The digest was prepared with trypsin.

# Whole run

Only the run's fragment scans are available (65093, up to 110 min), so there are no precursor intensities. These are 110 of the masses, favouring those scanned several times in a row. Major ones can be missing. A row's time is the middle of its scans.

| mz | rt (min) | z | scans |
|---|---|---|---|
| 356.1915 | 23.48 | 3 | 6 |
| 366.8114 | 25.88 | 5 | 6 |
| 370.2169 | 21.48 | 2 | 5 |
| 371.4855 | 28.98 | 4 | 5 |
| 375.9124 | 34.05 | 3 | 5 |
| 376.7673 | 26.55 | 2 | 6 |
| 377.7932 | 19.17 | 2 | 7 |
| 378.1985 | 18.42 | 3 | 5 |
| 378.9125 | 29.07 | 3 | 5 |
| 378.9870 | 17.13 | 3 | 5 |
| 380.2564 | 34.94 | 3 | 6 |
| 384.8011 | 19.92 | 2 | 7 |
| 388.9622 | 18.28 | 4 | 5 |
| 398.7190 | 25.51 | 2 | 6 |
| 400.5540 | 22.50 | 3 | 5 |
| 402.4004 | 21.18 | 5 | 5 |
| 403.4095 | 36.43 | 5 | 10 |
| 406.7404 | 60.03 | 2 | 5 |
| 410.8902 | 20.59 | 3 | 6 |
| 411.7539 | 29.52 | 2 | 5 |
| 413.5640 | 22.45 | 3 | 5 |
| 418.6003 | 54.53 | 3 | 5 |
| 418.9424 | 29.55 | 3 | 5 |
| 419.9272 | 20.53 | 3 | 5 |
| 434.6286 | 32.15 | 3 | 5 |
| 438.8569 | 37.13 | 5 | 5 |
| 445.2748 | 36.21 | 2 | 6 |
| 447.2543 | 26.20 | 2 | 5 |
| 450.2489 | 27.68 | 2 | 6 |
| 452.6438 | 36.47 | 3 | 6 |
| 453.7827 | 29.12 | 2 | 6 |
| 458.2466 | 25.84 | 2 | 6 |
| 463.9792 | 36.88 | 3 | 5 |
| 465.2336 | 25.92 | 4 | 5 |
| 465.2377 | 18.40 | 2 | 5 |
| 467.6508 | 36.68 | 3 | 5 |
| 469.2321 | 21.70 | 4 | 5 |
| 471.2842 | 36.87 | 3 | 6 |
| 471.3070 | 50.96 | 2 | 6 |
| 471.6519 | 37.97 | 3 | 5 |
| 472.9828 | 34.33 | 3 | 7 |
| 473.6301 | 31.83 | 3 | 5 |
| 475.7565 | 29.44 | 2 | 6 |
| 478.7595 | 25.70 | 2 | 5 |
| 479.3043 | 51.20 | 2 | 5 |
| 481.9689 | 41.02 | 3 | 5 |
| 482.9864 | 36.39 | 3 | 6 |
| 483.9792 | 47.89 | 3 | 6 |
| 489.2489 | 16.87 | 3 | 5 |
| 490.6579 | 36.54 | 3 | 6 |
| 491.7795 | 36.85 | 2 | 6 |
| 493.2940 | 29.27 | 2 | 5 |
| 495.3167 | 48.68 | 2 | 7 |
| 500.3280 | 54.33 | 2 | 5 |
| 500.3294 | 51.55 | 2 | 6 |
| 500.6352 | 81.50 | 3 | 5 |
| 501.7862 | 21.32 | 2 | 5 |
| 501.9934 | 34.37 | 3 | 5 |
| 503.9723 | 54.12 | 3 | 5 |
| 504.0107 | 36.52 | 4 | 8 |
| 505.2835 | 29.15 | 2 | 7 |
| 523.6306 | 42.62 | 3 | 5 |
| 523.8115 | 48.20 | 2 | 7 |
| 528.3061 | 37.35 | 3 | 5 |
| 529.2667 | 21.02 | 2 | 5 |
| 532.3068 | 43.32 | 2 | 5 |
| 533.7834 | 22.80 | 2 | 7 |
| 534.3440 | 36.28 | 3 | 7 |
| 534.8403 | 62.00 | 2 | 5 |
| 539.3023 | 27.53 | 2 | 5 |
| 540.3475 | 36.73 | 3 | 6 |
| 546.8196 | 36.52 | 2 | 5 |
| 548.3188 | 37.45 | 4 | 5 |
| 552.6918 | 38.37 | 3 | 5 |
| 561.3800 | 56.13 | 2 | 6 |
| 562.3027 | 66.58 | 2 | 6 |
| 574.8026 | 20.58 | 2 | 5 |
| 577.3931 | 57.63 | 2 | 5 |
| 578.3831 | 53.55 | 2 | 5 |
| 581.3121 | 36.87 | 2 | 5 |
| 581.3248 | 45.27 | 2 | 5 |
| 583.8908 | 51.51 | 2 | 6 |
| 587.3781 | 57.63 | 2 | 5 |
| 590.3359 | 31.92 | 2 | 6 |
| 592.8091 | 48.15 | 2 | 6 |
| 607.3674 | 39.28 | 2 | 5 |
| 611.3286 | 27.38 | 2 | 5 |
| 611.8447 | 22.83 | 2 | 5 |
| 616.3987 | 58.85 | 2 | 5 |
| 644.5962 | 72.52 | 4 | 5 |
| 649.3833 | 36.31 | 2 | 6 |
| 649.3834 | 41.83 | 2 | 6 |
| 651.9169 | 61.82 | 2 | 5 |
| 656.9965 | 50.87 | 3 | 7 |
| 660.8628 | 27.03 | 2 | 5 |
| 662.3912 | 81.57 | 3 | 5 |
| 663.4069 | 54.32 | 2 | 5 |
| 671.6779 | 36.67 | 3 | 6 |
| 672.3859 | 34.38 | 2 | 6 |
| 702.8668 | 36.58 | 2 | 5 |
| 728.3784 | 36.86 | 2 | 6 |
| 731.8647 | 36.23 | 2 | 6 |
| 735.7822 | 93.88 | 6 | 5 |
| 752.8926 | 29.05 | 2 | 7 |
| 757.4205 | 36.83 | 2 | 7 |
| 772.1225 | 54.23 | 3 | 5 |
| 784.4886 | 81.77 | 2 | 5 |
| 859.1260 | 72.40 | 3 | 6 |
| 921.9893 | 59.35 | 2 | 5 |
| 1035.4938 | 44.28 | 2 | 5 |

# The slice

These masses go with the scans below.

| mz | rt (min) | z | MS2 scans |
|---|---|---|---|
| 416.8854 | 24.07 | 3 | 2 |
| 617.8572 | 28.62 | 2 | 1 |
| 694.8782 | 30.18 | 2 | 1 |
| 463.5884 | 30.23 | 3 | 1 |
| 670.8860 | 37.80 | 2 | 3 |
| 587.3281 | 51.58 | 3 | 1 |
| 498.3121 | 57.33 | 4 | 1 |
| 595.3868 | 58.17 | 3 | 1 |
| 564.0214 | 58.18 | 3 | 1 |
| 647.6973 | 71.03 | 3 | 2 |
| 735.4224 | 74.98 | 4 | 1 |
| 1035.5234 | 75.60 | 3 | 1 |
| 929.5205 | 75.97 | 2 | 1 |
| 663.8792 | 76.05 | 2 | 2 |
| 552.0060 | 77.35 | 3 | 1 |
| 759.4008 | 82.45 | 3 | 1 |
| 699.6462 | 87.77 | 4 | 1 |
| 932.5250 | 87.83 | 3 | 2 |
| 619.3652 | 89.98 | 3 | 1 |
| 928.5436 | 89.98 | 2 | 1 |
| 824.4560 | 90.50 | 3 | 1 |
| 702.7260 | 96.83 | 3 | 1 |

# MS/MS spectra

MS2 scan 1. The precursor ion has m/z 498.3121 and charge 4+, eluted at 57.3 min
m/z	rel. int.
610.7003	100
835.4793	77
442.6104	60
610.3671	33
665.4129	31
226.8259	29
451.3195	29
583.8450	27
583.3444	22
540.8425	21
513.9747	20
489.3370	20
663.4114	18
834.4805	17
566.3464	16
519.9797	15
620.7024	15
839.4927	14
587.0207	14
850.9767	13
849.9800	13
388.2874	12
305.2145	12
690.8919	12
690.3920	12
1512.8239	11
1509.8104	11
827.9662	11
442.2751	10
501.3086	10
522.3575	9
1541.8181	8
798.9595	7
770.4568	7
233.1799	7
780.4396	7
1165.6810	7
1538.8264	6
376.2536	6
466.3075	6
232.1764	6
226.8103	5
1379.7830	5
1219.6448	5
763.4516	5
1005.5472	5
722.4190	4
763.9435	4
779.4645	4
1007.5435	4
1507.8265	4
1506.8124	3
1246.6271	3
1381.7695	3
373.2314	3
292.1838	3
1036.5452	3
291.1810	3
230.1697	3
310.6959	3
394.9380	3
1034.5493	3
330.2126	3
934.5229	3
Likeliest peptide: [TMTpro]-RGFK[TMTpro]LDVDK[TMTpro]
Est. probability: 98%
Other contenders: none in contention
What each peak is:
mz,ion
442.6104,b6(3+)
451.3195,y1
540.8425,b4-NH3(2+)
513.9747,b8(3+)
663.4114,b6(2+)
566.3464,y2
305.2145,cleaved tag
501.3086,b2-NH3
770.4568,b8(2+)
780.4396,y4

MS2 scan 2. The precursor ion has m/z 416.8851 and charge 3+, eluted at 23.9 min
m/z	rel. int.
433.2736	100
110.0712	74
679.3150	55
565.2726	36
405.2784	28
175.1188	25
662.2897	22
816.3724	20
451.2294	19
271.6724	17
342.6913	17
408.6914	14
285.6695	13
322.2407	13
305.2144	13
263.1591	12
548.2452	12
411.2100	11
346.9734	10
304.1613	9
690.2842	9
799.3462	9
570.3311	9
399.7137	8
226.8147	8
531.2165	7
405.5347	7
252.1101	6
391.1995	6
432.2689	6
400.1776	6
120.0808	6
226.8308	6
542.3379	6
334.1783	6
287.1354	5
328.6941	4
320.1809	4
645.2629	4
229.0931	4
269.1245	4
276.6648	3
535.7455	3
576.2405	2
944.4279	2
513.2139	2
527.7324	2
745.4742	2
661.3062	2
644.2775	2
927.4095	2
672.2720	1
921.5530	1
Likeliest peptide: [TMTpro]-QHNNFER
Est. probability: 99%
Other contenders: none in contention
What each peak is:
mz,ion
433.2736,b1
110.0712,immonium H
679.3150,y5
565.2726,y4
405.2784,a1
175.1188,y1
662.2897,y5-NH3
816.3724,y6
451.2294,y3
342.6913,b3(2+)
408.6914,y6(2+)
285.6695,b2(2+)
305.2144,cleaved tag
548.2452,y4-NH3
411.2100,parent-NH3(3+)
304.1613,y2
799.3462,y6-NH3
570.3311,b2
399.7137,b4(2+)
252.1101,int HN
391.1995,b4-NH3(2+)
400.1776,y6-NH3(2+)
120.0808,immonium F
542.3379,a2
334.1783,b3-NH3(2+)
287.1354,y2-NH3
229.0931,int NN
276.6648,b2-H2O(2+)
661.3062,y5-H2O

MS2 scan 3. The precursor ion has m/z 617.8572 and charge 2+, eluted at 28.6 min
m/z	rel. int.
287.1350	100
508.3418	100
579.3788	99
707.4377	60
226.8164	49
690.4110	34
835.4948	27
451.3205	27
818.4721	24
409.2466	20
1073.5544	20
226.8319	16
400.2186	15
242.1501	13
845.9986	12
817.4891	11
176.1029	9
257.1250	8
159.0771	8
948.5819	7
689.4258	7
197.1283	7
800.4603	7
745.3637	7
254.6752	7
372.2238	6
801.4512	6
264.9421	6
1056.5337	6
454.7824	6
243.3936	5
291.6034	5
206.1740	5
Likeliest peptide: TGQIQQAGK[TMTpro]
Est. probability: 99%
Other contenders: none in contention
What each peak is:
mz,ion
287.1350,b3
508.3418,y2
579.3788,y3
707.4377,y4
690.4110,y4-NH3
835.4948,y5
451.3205,y1
818.4721,y5-NH3
400.2186,b4
242.1501,int QI
257.1250,int QQ
159.0771,b2
948.5819,y6
689.4258,y4-H2O
372.2238,a4

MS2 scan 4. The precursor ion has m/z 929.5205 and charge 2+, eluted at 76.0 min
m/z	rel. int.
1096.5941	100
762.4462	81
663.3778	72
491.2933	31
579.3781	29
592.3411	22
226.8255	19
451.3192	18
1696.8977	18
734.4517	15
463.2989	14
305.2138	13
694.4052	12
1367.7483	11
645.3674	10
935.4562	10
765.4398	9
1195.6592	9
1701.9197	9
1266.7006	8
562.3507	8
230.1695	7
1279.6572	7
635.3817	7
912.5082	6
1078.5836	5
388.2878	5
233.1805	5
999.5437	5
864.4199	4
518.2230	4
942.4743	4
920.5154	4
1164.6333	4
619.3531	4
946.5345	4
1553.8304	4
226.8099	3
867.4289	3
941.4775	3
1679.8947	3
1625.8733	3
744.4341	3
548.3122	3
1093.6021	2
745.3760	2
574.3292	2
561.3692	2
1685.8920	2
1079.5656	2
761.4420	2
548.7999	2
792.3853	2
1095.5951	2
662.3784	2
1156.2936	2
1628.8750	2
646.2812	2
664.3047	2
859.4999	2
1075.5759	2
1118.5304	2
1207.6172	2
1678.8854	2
Likeliest peptide: [TMTpro]-WTAVPSFADQK[TMTpro]
Est. probability: 99%
Other contenders: none in contention
What each peak is:
mz,ion
1096.5941,y7
762.4462,b4
663.3778,b3
491.2933,b1
579.3781,y2
592.3411,b2
451.3192,y1
734.4517,a4
463.2989,a1
305.2138,cleaved tag
694.4052,y3
1367.7483,y10
645.3674,b3-H2O
765.4398,y4
1195.6592,y8
1266.7006,y9
562.3507,y2-NH3
1279.6572,b9
635.3817,a3
912.5082,y5
1078.5836,y7-H2O
999.5437,y6
518.2230,int PSFAD
920.5154,parent-H2O(2+)
1164.6333,b8
946.5345,b6
744.4341,b4-H2O
1093.6021,b7
574.3292,b2-H2O
561.3692,y2-H2O
1079.5656,y7-NH3
548.7999,y7(2+)
646.2812,int PSFADQ
859.4999,b5

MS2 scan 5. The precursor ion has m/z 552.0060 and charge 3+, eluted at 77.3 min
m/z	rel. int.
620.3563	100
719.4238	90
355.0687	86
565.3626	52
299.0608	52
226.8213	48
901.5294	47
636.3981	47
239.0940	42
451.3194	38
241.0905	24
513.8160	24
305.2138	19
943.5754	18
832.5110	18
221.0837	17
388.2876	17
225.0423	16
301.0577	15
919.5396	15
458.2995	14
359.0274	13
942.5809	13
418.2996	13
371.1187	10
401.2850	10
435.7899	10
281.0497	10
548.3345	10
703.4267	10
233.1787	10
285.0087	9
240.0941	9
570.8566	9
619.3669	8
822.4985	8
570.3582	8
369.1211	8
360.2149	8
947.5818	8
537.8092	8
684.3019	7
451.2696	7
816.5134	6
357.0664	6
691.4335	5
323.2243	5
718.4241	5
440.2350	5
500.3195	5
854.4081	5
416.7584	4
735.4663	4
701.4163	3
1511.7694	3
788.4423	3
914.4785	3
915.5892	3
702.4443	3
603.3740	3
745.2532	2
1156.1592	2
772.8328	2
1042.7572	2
Likeliest peptide: [TMTpro]-LSDVLSVANK[TMTpro]
Est. probability: 99%
Other contenders: none in contention
What each peak is:
mz,ion
620.3563,b3
719.4238,b4
565.3626,y2
901.5294,b6-H2O
636.3981,y3
451.3194,y1
305.2138,cleaved tag
832.5110,b5
919.5396,b6
418.2996,b1
548.3345,y2-NH3
619.3669,y3-NH3
822.4985,y5
691.4335,a4
735.4663,y4
701.4163,b4-H2O

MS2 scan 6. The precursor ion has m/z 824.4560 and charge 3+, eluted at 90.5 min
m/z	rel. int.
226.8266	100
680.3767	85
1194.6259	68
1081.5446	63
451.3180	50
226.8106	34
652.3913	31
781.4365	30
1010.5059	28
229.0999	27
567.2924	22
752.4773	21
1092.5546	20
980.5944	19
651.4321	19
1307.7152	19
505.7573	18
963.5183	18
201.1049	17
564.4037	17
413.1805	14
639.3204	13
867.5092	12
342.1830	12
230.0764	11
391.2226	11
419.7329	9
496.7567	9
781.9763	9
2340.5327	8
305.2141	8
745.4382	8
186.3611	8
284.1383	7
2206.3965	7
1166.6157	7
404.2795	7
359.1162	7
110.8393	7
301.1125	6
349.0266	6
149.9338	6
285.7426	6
Likeliest peptide: [TMTpro]-MMLPWEQGTILDTSIK[TMTpro]
Est. probability: 99%
Other contenders: none in contention
What each peak is:
mz,ion
680.3767,b3
451.3180,y1
652.3913,a3
567.2924,b2
752.4773,y4
1092.5546,b6
980.5944,y6
651.4321,y3
963.5183,b5
564.4037,y2
413.1805,int PWE
867.5092,y5
342.1830,int MLP
305.2141,cleaved tag

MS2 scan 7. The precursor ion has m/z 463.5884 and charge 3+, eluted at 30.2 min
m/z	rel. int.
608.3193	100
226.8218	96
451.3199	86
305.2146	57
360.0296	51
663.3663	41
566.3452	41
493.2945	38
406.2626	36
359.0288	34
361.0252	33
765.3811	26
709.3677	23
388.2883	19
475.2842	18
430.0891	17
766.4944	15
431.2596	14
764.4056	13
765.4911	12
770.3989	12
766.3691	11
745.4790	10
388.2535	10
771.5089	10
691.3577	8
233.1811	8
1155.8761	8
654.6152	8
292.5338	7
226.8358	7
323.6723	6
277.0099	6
Likeliest peptide: [TMTpro]-TSDTNDK[TMTpro]
Est. probability: 99%
Other contenders: none in contention
What each peak is:
mz,ion
608.3193,b3
451.3199,y1
305.2146,cleaved tag
663.3663,y3-NH3
566.3452,y2
493.2945,b2
406.2626,b1
709.3677,b4
475.2842,b2-H2O
764.4056,y4-NH3
691.3577,b4-H2O

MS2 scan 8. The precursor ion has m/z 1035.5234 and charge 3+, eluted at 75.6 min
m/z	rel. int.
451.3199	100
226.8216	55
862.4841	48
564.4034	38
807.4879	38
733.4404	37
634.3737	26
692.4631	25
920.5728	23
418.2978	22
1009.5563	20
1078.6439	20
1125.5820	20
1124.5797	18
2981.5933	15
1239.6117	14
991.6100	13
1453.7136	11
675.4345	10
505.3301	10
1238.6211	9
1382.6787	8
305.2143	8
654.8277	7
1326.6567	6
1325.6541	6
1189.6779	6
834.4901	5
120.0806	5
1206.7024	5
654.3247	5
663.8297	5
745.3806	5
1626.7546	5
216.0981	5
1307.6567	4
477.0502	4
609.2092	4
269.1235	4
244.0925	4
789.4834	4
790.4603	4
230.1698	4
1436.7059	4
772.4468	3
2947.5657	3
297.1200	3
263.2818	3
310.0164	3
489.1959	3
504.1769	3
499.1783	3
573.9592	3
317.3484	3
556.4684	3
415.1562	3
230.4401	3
Likeliest peptide: [TMTpro]-ISEVEFDNSGAGDDGTQSALDQIK[TMTpro]
Est. probability: 99%
Other contenders: none in contention
What each peak is:
mz,ion
451.3199,y1
862.4841,b5
564.4034,y2
807.4879,y4
733.4404,b4
634.3737,b3
692.4631,y3
920.5728,y5
418.2978,b1
1009.5563,b6
1078.6439,y7
1125.5820,b7 isotope
1124.5797,b7
991.6100,y6
1453.7136,b11
675.4345,y3-NH3
505.3301,b2
1238.6211,b8
1382.6787,b10
305.2143,cleaved tag
1326.6567,b9 isotope
1325.6541,b9
1189.6779,y8-NH3
834.4901,a5
120.0806,immonium F
1206.7024,y8
216.0981,int QS
244.0925,int DQ
789.4834,y4-H2O
790.4603,y4-NH3

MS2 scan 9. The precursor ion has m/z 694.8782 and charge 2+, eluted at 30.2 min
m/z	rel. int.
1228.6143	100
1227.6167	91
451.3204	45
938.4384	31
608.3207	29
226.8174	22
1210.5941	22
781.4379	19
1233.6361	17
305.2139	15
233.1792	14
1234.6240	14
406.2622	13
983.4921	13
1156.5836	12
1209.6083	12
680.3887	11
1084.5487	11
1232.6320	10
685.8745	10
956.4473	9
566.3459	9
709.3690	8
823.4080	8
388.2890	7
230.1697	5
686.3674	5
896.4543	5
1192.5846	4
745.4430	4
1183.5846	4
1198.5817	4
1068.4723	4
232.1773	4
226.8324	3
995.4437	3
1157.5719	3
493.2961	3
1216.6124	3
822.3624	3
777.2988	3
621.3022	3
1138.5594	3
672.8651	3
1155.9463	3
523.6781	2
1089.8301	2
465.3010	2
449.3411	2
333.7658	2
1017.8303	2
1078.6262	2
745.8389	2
Same neutral mass as scan 7, in a different charge state and at about the same time. The peaks in common include that scan's b1, b2, b3, b4, y1 and y2.
Likeliest peptide: [TMTpro]-TSDTNDK[TMTpro]
Est. probability: 99%
Other contenders: none in contention
What each peak is:
mz,ion
451.3204,y1
938.4384,b6
608.3207,b3
781.4379,y4
305.2139,cleaved tag
406.2622,b1
983.4921,y6
680.3887,y3
685.8745,parent-H2O(2+)
566.3459,y2
709.3690,b4
823.4080,b5
686.3674,parent-NH3(2+)
493.2961,b2
465.3010,a2

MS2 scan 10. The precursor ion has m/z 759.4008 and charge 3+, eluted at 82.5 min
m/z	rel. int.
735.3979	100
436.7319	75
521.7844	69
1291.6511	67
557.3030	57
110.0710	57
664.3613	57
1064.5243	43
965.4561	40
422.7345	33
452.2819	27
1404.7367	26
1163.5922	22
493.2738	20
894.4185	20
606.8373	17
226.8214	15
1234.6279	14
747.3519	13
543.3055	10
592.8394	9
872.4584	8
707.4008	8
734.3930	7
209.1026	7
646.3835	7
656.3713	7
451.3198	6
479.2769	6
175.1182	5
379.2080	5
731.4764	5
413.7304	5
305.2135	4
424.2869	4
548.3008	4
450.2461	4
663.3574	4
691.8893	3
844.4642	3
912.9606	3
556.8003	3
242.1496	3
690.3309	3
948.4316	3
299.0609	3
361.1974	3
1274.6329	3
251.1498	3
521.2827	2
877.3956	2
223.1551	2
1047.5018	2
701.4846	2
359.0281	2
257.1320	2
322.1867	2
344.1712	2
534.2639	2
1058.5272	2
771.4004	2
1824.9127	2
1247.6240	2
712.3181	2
Likeliest peptide: [TMTpro]-FPDAHLGAVVAFGNNTWR
Est. probability: 99%
Other contenders: none in contention
What each peak is:
mz,ion
735.3979,b4
436.7319,b5(2+)
521.7844,b7(2+)
1291.6511,y12
557.3030,b8(2+)
110.0710,immonium H
664.3613,b3
1064.5243,y9
965.4561,y8
452.2819,b1
1404.7367,y13
1163.5922,y10
493.2738,b6(2+)
894.4185,y7
606.8373,b9(2+)
1234.6279,y11
747.3519,y6
872.4584,b5
707.4008,a4
209.1026,int AH
656.3713,b10(2+)
175.1182,y1
379.2080,int AHLG
305.2135,cleaved tag
424.2869,a1
548.3008,b8-H2O(2+)
691.8893,b11(2+)
844.4642,a5
912.9606,y17(2+)
242.1496,int LGA
690.3309,y5
948.4316,y8-NH3
361.1974,y2
1274.6329,y12-NH3
251.1498,int HL
877.3956,y7-NH3
223.1551,int HL-CO
1047.5018,y9-NH3
322.1867,int AHL
344.1712,y2-NH3
534.2639,int PDAHL
771.4004,y14(2+)
1824.9127,y17

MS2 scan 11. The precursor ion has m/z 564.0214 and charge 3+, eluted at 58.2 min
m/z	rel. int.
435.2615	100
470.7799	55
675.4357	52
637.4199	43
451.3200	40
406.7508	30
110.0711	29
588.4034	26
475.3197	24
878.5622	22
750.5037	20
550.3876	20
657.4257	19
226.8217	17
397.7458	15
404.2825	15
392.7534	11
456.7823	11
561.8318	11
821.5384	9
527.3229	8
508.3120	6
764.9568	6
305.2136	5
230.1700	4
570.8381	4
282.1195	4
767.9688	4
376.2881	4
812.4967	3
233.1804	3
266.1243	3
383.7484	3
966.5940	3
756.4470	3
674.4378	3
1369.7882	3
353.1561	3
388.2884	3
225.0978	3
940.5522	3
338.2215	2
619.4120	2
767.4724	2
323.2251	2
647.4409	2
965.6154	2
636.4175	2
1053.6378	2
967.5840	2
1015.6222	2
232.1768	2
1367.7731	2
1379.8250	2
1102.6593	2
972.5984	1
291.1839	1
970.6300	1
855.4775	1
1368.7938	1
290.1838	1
Likeliest peptide: [TMTpro]-VAISHGALSVK[TMTpro]
Est. probability: 99%
Other contenders: none in contention
What each peak is:
mz,ion
435.2615,b6(2+)
470.7799,b7(2+)
675.4357,b4
637.4199,y3
451.3200,y1
406.7508,b5(2+)
110.0711,immonium H
588.4034,b3
475.3197,b2
878.5622,y6
750.5037,y4
550.3876,y2
657.4257,b4-H2O
397.7458,b5-H2O(2+)
404.2825,b1
561.8318,b9-H2O(2+)
821.5384,y5
527.3229,b8(2+)
508.3120,y7(2+)
305.2136,cleaved tag
570.8381,b9(2+)
282.1195,int SHG
376.2881,a1
812.4967,b5
266.1243,int HGA
353.1561,int SHGA
225.0978,int SH
940.5522,b7
619.4120,y3-H2O
647.4409,a4
1053.6378,b8
1015.6222,y7
1102.6593,y8

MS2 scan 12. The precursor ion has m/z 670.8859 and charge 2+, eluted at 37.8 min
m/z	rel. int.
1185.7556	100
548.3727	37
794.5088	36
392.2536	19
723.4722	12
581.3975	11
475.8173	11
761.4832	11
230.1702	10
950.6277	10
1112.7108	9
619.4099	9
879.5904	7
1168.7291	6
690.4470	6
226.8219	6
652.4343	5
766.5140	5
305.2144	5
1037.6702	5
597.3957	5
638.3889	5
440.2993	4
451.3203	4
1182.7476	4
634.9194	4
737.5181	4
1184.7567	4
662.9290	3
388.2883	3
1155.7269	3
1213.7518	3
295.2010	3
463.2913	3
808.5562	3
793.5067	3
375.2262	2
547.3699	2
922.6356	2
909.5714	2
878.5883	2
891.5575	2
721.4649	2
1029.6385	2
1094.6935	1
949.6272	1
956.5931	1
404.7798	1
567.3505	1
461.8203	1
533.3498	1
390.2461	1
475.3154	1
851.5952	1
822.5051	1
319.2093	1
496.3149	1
Likeliest peptide: [TMTpro]-SNTDAPK[TMTpro]
Est. probability: 30%
Other contenders: something else (confidence 70%)
What each peak is:
mz,ion
548.3727,y2
392.2536,b1
619.4099,y3
305.2144,cleaved tag
451.3203,y1

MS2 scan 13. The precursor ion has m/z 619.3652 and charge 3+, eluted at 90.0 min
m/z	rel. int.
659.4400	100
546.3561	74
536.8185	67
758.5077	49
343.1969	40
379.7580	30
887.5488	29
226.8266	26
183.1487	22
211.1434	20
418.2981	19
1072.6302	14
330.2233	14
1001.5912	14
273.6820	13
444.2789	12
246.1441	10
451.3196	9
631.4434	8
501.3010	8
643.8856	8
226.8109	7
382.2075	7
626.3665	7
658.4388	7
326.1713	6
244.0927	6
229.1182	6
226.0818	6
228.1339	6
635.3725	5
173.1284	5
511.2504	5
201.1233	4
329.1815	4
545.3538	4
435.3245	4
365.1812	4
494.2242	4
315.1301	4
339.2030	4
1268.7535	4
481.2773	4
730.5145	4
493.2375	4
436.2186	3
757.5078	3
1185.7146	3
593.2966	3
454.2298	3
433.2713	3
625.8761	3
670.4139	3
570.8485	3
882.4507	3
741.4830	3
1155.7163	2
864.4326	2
Likeliest peptide: [TMTpro]-LQLVENALTVQPLN
Est. probability: 99%
Other contenders: none in contention
What each peak is:
mz,ion
659.4400,b3
546.3561,b2
758.5077,b4
343.1969,y3
887.5488,b5
183.1487,int PL-CO
211.1434,int PL
418.2981,b1
1072.6302,b7
1001.5912,b6
246.1441,y2
631.4434,a3
326.1713,y3-NH3
244.0927,int EN
229.1182,y2-NH3
226.0818,int EN-H2O
228.1339,y2-H2O
173.1284,int TV-CO
201.1233,int TV
329.1815,int TVQ
315.1301,int ENA
339.2030,int QPL
1268.7535,b9-H2O
730.5145,a4
1185.7146,b8
454.2298,y4-NH3
741.4830,b4-NH3

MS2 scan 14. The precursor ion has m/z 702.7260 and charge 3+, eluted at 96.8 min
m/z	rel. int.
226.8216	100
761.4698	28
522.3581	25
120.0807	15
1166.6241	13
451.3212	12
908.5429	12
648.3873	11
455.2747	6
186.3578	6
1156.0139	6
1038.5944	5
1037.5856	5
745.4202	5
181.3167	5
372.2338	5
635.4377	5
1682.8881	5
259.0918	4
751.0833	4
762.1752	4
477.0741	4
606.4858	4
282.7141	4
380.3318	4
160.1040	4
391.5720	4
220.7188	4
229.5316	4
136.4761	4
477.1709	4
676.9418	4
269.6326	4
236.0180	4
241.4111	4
Likeliest peptide: [TMTpro]-LETLFEEMSSLAK[TMTpro]
Est. probability: 99%
Other contenders: none in contention
What each peak is:
mz,ion
761.4698,b4
522.3581,y2
120.0807,immonium F
1166.6241,b7
451.3212,y1
908.5429,b5
648.3873,b3
1038.5944,b6 isotope
1037.5856,b6
635.4377,y3

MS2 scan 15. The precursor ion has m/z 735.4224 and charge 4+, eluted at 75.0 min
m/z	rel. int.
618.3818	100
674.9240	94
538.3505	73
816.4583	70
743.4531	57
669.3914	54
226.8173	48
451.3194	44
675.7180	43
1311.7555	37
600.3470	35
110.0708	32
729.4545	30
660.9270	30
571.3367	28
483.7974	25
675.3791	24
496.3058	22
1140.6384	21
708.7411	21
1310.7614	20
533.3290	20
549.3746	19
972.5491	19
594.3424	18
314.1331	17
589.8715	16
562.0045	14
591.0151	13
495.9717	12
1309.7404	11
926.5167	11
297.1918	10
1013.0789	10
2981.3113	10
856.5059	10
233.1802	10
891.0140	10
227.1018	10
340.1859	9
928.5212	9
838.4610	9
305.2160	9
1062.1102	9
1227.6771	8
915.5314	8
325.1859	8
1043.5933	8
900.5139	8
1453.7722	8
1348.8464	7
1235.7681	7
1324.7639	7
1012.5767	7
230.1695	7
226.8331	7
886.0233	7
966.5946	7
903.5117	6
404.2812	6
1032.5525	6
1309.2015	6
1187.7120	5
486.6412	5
Likeliest peptide: [TMTpro]-GK[TMTpro]GDVLGIHPESPAGVFMSK[TMTpro]
Est. probability: 99%
Other contenders: none in contention
What each peak is:
mz,ion
618.3818,b7(2+)
674.9240,b8(2+)
538.3505,y2
816.4583,y4
743.4531,b9(2+)
669.3914,y3
451.3194,y1
675.7180,b15(3+) isotope
600.3470,b12(3+)
110.0708,immonium H
571.3367,b11(3+)
483.7974,b4(2+)
675.3791,b15(3+)
496.3058,b9(3+) isotope
1140.6384,y8
533.3290,b5(2+)
972.5491,y6
314.1331,int PES
589.8715,b6(2+)
495.9717,b9(3+)
1013.0789,b15(2+) isotope
856.5059,b11(2+)
891.0140,b12-H2O(2+)
227.1018,int PE
305.2160,cleaved tag
1062.1102,b16(2+)
1227.6771,y9
915.5314,y5
325.1859,int PAGV
1043.5933,y7
1453.7722,y11
1348.8464,b8
1235.7681,b7
1012.5767,b15(2+)
966.5946,b4

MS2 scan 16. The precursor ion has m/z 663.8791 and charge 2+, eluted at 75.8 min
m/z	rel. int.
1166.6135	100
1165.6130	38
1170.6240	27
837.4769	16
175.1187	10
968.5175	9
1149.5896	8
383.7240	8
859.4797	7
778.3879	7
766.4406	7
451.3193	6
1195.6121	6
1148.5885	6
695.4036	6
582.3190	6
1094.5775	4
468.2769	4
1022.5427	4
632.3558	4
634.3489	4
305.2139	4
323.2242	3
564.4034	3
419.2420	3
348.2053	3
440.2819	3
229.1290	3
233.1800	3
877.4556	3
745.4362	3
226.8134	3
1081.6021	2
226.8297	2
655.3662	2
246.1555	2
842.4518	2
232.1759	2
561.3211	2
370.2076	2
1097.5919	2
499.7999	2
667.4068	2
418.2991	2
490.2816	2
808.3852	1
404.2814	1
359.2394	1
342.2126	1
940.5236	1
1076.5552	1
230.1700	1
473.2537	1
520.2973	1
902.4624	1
Likeliest peptide: [TMTpro]-YNLAAMIAR
Est. probability: 99%
Other contenders: none in contention
What each peak is:
mz,ion
837.4769,b5
175.1187,y1
968.5175,b6
859.4797,y8
766.4406,b4
695.4036,b3
582.3190,b2
468.2769,b1
632.3558,y6
305.2139,cleaved tag
440.2819,a1
229.1290,y2-NH3
745.4362,y7
1081.6021,b7
655.3662,parent-NH3(2+)
246.1555,y2
842.4518,y8-NH3
561.3211,y5
370.2076,int NLAA
667.4068,a3
490.2816,y4
359.2394,y3
342.2126,y3-NH3
940.5236,a6
473.2537,y4-NH3

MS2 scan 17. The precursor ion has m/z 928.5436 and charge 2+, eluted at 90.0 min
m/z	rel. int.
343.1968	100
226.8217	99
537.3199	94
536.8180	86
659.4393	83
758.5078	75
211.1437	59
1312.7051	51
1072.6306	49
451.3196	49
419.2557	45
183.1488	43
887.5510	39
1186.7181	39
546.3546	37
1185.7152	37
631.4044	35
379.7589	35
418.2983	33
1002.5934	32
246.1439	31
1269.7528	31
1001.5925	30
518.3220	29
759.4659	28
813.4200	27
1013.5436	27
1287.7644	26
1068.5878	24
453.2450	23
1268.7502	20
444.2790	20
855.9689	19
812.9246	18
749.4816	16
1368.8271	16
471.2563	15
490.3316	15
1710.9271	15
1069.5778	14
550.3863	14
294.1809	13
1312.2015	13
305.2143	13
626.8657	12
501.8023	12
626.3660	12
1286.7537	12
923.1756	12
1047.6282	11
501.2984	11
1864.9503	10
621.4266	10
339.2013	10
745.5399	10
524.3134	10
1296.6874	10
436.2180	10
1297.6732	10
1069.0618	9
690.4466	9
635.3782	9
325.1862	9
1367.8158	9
Same neutral mass as scan 13, in a different charge state and at about the same time. Shared peaks include that scan's b3, b4, b5, b6, b7, b8, y2 and y3.
Likeliest peptide: [TMTpro]-LQLVENALTVQPLN
Est. probability: 99%
Other contenders: none in contention
What each peak is:
mz,ion
343.1968,y3
659.4393,b3
758.5078,b4
1072.6306,b7
887.5510,b5
1186.7181,b8 isotope
546.3546,b2
1185.7152,b8
418.2983,b1
1002.5934,b6 isotope
246.1439,y2
1269.7528,b9-H2O isotope
1001.5925,b6
453.2450,y4-H2O
1268.7502,b9-H2O
471.2563,y4
305.2143,cleaved tag
1286.7537,b9
339.2013,int QPL
325.1862,y3-H2O
1367.8158,b10-H2O

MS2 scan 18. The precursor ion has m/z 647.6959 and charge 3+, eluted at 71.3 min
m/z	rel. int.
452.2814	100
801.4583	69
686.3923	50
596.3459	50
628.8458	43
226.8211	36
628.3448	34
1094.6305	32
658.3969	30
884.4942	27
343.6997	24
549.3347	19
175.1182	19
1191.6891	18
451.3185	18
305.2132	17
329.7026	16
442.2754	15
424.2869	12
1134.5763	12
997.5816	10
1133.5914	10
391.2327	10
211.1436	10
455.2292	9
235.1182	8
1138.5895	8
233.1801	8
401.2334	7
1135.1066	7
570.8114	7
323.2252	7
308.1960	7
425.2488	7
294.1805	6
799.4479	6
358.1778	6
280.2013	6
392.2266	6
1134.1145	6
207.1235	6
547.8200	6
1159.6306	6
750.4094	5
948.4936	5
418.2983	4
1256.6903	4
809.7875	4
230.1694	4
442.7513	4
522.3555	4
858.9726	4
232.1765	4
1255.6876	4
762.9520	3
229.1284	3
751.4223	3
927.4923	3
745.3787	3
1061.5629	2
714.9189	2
Likeliest peptide: [TMTpro]-FPHPPLM[Oxidation]PVYPVAR
Est. probability: 99%
Other contenders: none in contention
What each peak is:
mz,ion
452.2814,b1
801.4583,y7
686.3923,b3
596.3459,y11-CH4SO(2+)
628.8458,y11(2+) isotope
628.3448,y11(2+)
1094.6305,y10-CH4SO
658.3969,a3
884.4942,y8-CH4SO
343.6997,b3(2+)
549.3347,b2
175.1182,y1
1191.6891,y11-CH4SO
305.2132,cleaved tag
442.2754,y4
424.2869,a1
997.5816,y9-CH4SO
211.1436,int PL
455.2292,int PPLM[Oxidation]
235.1182,int PH
401.2334,y7(2+)
570.8114,b7(2+)
308.1960,int PPL
425.2488,y4-NH3
358.1778,int PLM[Oxidation]
392.2266,b4(2+)
207.1235,int PH-CO
750.4094,b10(2+)
948.4936,y8
1256.6903,y11 isotope
1255.6876,y11
229.1284,y2-NH3

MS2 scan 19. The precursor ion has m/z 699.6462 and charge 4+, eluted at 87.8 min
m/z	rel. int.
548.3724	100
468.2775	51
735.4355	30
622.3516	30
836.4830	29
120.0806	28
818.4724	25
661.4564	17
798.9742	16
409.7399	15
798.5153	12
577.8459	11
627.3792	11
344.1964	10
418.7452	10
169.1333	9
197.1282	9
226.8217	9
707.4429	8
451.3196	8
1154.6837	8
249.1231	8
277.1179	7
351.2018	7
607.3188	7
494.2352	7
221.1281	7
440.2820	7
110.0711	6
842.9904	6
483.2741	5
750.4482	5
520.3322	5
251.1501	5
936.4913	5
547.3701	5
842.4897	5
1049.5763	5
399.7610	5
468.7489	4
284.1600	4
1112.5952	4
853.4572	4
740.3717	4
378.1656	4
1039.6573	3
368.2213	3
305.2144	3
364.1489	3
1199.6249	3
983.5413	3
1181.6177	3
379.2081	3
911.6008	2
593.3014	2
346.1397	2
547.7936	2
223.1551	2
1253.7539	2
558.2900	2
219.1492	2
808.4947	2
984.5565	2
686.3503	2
Likeliest peptide: [TMTpro]-YPGLTFESPVFVN[Deamidated]GAIHLPK[TMTpro]
Est. probability: 99%
Other contenders: none in contention
What each peak is:
mz,ion
548.3724,y2
468.2775,b1
735.4355,b4
622.3516,b3
836.4830,b5
120.0806,immonium F
818.4724,b5-H2O
661.4564,y3
798.9742,y12(2+)
798.5153,y4
577.8459,y8(2+)
627.3792,y9(2+)
344.1964,int PVF
169.1333,int PV-CO
197.1282,int PV
707.4429,a4
451.3196,y1
1154.6837,y8
249.1231,int TF
277.1179,int FE
221.1281,int TF-CO
440.2820,a1
110.0711,immonium H
842.9904,y13(2+) isotope
750.4482,y11(2+)
520.3322,y7(2+)
251.1501,int IH
842.4897,y13(2+)
399.7610,y4(2+)
284.1600,int SPV
1112.5952,b7
378.1656,int TFE
1039.6573,y7
305.2144,cleaved tag
364.1489,int FES
1199.6249,b8
1181.6177,b8-H2O
379.2081,int GAIH
911.6008,y5
346.1397,int FES-H2O
223.1551,int IH-CO
1253.7539,y9
558.2900,int PVFVN[Deamidated]

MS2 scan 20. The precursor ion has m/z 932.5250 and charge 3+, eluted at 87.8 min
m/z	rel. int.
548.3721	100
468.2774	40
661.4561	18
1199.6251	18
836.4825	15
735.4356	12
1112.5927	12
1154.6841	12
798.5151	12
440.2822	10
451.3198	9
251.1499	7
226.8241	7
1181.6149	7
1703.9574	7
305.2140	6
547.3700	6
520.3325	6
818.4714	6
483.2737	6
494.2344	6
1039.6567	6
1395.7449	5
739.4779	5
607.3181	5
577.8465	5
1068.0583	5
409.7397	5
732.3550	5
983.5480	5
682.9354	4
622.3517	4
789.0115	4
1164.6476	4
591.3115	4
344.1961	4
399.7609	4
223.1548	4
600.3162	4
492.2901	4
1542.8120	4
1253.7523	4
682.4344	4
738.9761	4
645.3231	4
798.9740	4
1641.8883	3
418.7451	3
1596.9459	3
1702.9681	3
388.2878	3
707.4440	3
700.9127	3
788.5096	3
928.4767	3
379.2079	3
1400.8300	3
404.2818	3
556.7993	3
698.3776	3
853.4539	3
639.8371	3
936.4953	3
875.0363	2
The same neutral mass as scan 19, in a different charge state and at about the same time. The peaks in common include that scan's y4, y4(2+), y7, y7(2+), y8, y8(2+), y9 and y12(2+).
Likeliest peptide: [TMTpro]-YPGLTFESPVFVN[Deamidated]GAIHLPK[TMTpro]
Est. probability: 99%
Other contenders: none in contention
What each peak is:
mz,ion
548.3721,y2
468.2774,b1
661.4561,y3
1199.6251,b8
836.4825,b5
735.4356,b4
1112.5927,b7
1154.6841,y8
798.5151,y4
440.2822,a1
451.3198,y1
251.1499,int IH
1181.6149,b8-H2O
305.2140,cleaved tag
520.3325,y7(2+)
818.4714,b5-H2O
1039.6567,y7
1395.7449,b10
577.8465,y8(2+)
1068.0583,b17(2+)
983.5480,b6
622.3517,b3
1164.6476,y19(2+)
344.1961,int PVF
399.7609,y4(2+)
223.1548,int IH-CO
1542.8120,b11
1253.7523,y9
645.3231,int PGLTFE
798.9740,y12(2+)
1641.8883,b12
1596.9459,y12
707.4440,a4
700.9127,y10(2+)
379.2079,int GAIH
1400.8300,y10

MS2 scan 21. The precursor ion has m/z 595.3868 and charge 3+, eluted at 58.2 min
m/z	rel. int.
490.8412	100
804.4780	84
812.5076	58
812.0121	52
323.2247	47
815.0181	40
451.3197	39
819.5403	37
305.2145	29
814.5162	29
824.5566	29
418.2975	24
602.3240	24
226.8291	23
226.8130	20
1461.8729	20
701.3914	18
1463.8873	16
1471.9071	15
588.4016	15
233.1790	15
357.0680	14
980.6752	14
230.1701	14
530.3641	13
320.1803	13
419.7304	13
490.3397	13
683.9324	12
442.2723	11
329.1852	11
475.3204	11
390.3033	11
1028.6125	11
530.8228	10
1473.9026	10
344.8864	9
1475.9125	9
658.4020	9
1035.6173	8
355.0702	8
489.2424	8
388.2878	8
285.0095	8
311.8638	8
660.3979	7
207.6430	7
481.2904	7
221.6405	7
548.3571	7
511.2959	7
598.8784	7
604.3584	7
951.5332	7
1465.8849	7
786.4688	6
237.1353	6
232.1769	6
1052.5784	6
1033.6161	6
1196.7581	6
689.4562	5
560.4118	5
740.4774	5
Likeliest peptide: [TMTpro]-LGITDPK[TMTpro]K[TMTpro]
Est. probability: 99%
Other contenders: none in contention
What each peak is:
mz,ion
490.8412,y3(2+)
804.4780,b5
451.3197,y1
305.2145,cleaved tag
418.2975,b1
588.4016,b3
980.6752,y3
683.9324,y7(2+)
475.3204,b2
390.3033,a1
548.3571,y4(2+)
598.8784,y5(2+)
786.4688,b5-H2O
1196.7581,y5
689.4562,b4
560.4118,a3

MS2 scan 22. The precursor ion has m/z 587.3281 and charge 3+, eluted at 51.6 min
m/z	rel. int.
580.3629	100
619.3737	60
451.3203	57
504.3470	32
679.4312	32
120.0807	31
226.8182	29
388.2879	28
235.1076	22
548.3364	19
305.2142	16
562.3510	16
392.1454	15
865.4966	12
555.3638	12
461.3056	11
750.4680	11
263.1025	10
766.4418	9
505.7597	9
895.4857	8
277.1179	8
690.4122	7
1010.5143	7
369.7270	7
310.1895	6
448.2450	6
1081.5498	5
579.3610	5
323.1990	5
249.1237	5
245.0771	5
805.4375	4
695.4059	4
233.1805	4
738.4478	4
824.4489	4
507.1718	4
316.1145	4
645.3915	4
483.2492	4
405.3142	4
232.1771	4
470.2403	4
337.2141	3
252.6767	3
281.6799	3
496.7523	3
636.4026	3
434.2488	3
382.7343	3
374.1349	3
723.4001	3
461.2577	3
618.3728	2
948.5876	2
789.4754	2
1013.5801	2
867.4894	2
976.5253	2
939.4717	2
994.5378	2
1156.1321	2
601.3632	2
Likeliest peptide: AK[TMTpro]DFEDAVEK[TMTpro]
Est. probability: 99%
Other contenders: none in contention
What each peak is:
mz,ion
580.3629,y2
619.3737,b3
451.3203,y1
504.3470,b2
679.4312,y3
120.0807,immonium F
235.1076,int DF-CO
548.3364,int K[TMTpro]D
305.2142,cleaved tag
562.3510,y2-H2O
392.1454,int DFE
865.4966,y5
750.4680,y4
263.1025,int DF
766.4418,b4
505.7597,b6(2+)
895.4857,b5
277.1179,int FE
1010.5143,b6
310.1895,b3(2+)
448.2450,b5(2+)
1081.5498,b7
249.1237,int FE-CO
245.0771,int ED
695.4059,int K[TMTpro]DF
738.4478,a4
824.4489,int K[TMTpro]DFE
507.1718,int DFED
316.1145,int EDA
252.6767,b2(2+)
281.6799,y2-H2O(2+)
496.7523,b6-H2O(2+)
374.1349,int DFE-H2O
867.4894,a5
976.5253,y6-H2O
994.5378,y6
601.3632,b3-H2O

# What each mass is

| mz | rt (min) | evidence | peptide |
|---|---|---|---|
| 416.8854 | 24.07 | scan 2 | [TMTpro]-QHNNFER |
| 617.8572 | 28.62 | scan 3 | TGQIQQAGK[TMTpro] |
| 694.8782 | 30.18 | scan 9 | [TMTpro]-TSDTNDK[TMTpro] |
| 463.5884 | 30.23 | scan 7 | [TMTpro]-TSDTNDK[TMTpro] |
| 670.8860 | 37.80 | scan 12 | [TMTpro]-SNTDAPK[TMTpro] (only a guess) |
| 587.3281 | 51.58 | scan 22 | AK[TMTpro]DFEDAVEK[TMTpro] |
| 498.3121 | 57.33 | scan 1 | [TMTpro]-RGFK[TMTpro]LDVDK[TMTpro] |
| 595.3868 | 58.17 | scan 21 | [TMTpro]-LGITDPK[TMTpro]K[TMTpro] |
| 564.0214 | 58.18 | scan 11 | [TMTpro]-VAISHGALSVK[TMTpro] |
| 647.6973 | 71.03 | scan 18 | [TMTpro]-FPHPPLM[Oxidation]PVYPVAR |
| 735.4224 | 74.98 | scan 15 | [TMTpro]-GK[TMTpro]GDVLGIHPESPAGVFMSK[TMTpro] |
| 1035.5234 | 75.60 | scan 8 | [TMTpro]-ISEVEFDNSGAGDDGTQSALDQIK[TMTpro] |
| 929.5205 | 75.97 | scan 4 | [TMTpro]-WTAVPSFADQK[TMTpro] |
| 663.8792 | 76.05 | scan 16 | [TMTpro]-YNLAAMIAR |
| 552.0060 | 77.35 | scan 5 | [TMTpro]-LSDVLSVANK[TMTpro] |
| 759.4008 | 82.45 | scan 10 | [TMTpro]-FPDAHLGAVVAFGNNTWR |
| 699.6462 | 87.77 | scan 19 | [TMTpro]-YPGLTFESPVFVN[Deamidated]GAIHLPK[TMTpro] |
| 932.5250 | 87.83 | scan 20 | [TMTpro]-YPGLTFESPVFVN[Deamidated]GAIHLPK[TMTpro] |
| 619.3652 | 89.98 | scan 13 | [TMTpro]-LQLVENALTVQPLN |
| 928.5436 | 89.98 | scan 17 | [TMTpro]-LQLVENALTVQPLN |
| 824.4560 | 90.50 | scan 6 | [TMTpro]-MMLPWEQGTILDTSIK[TMTpro] |
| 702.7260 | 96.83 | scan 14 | [TMTpro]-LETLFEEMSSLAK[TMTpro] |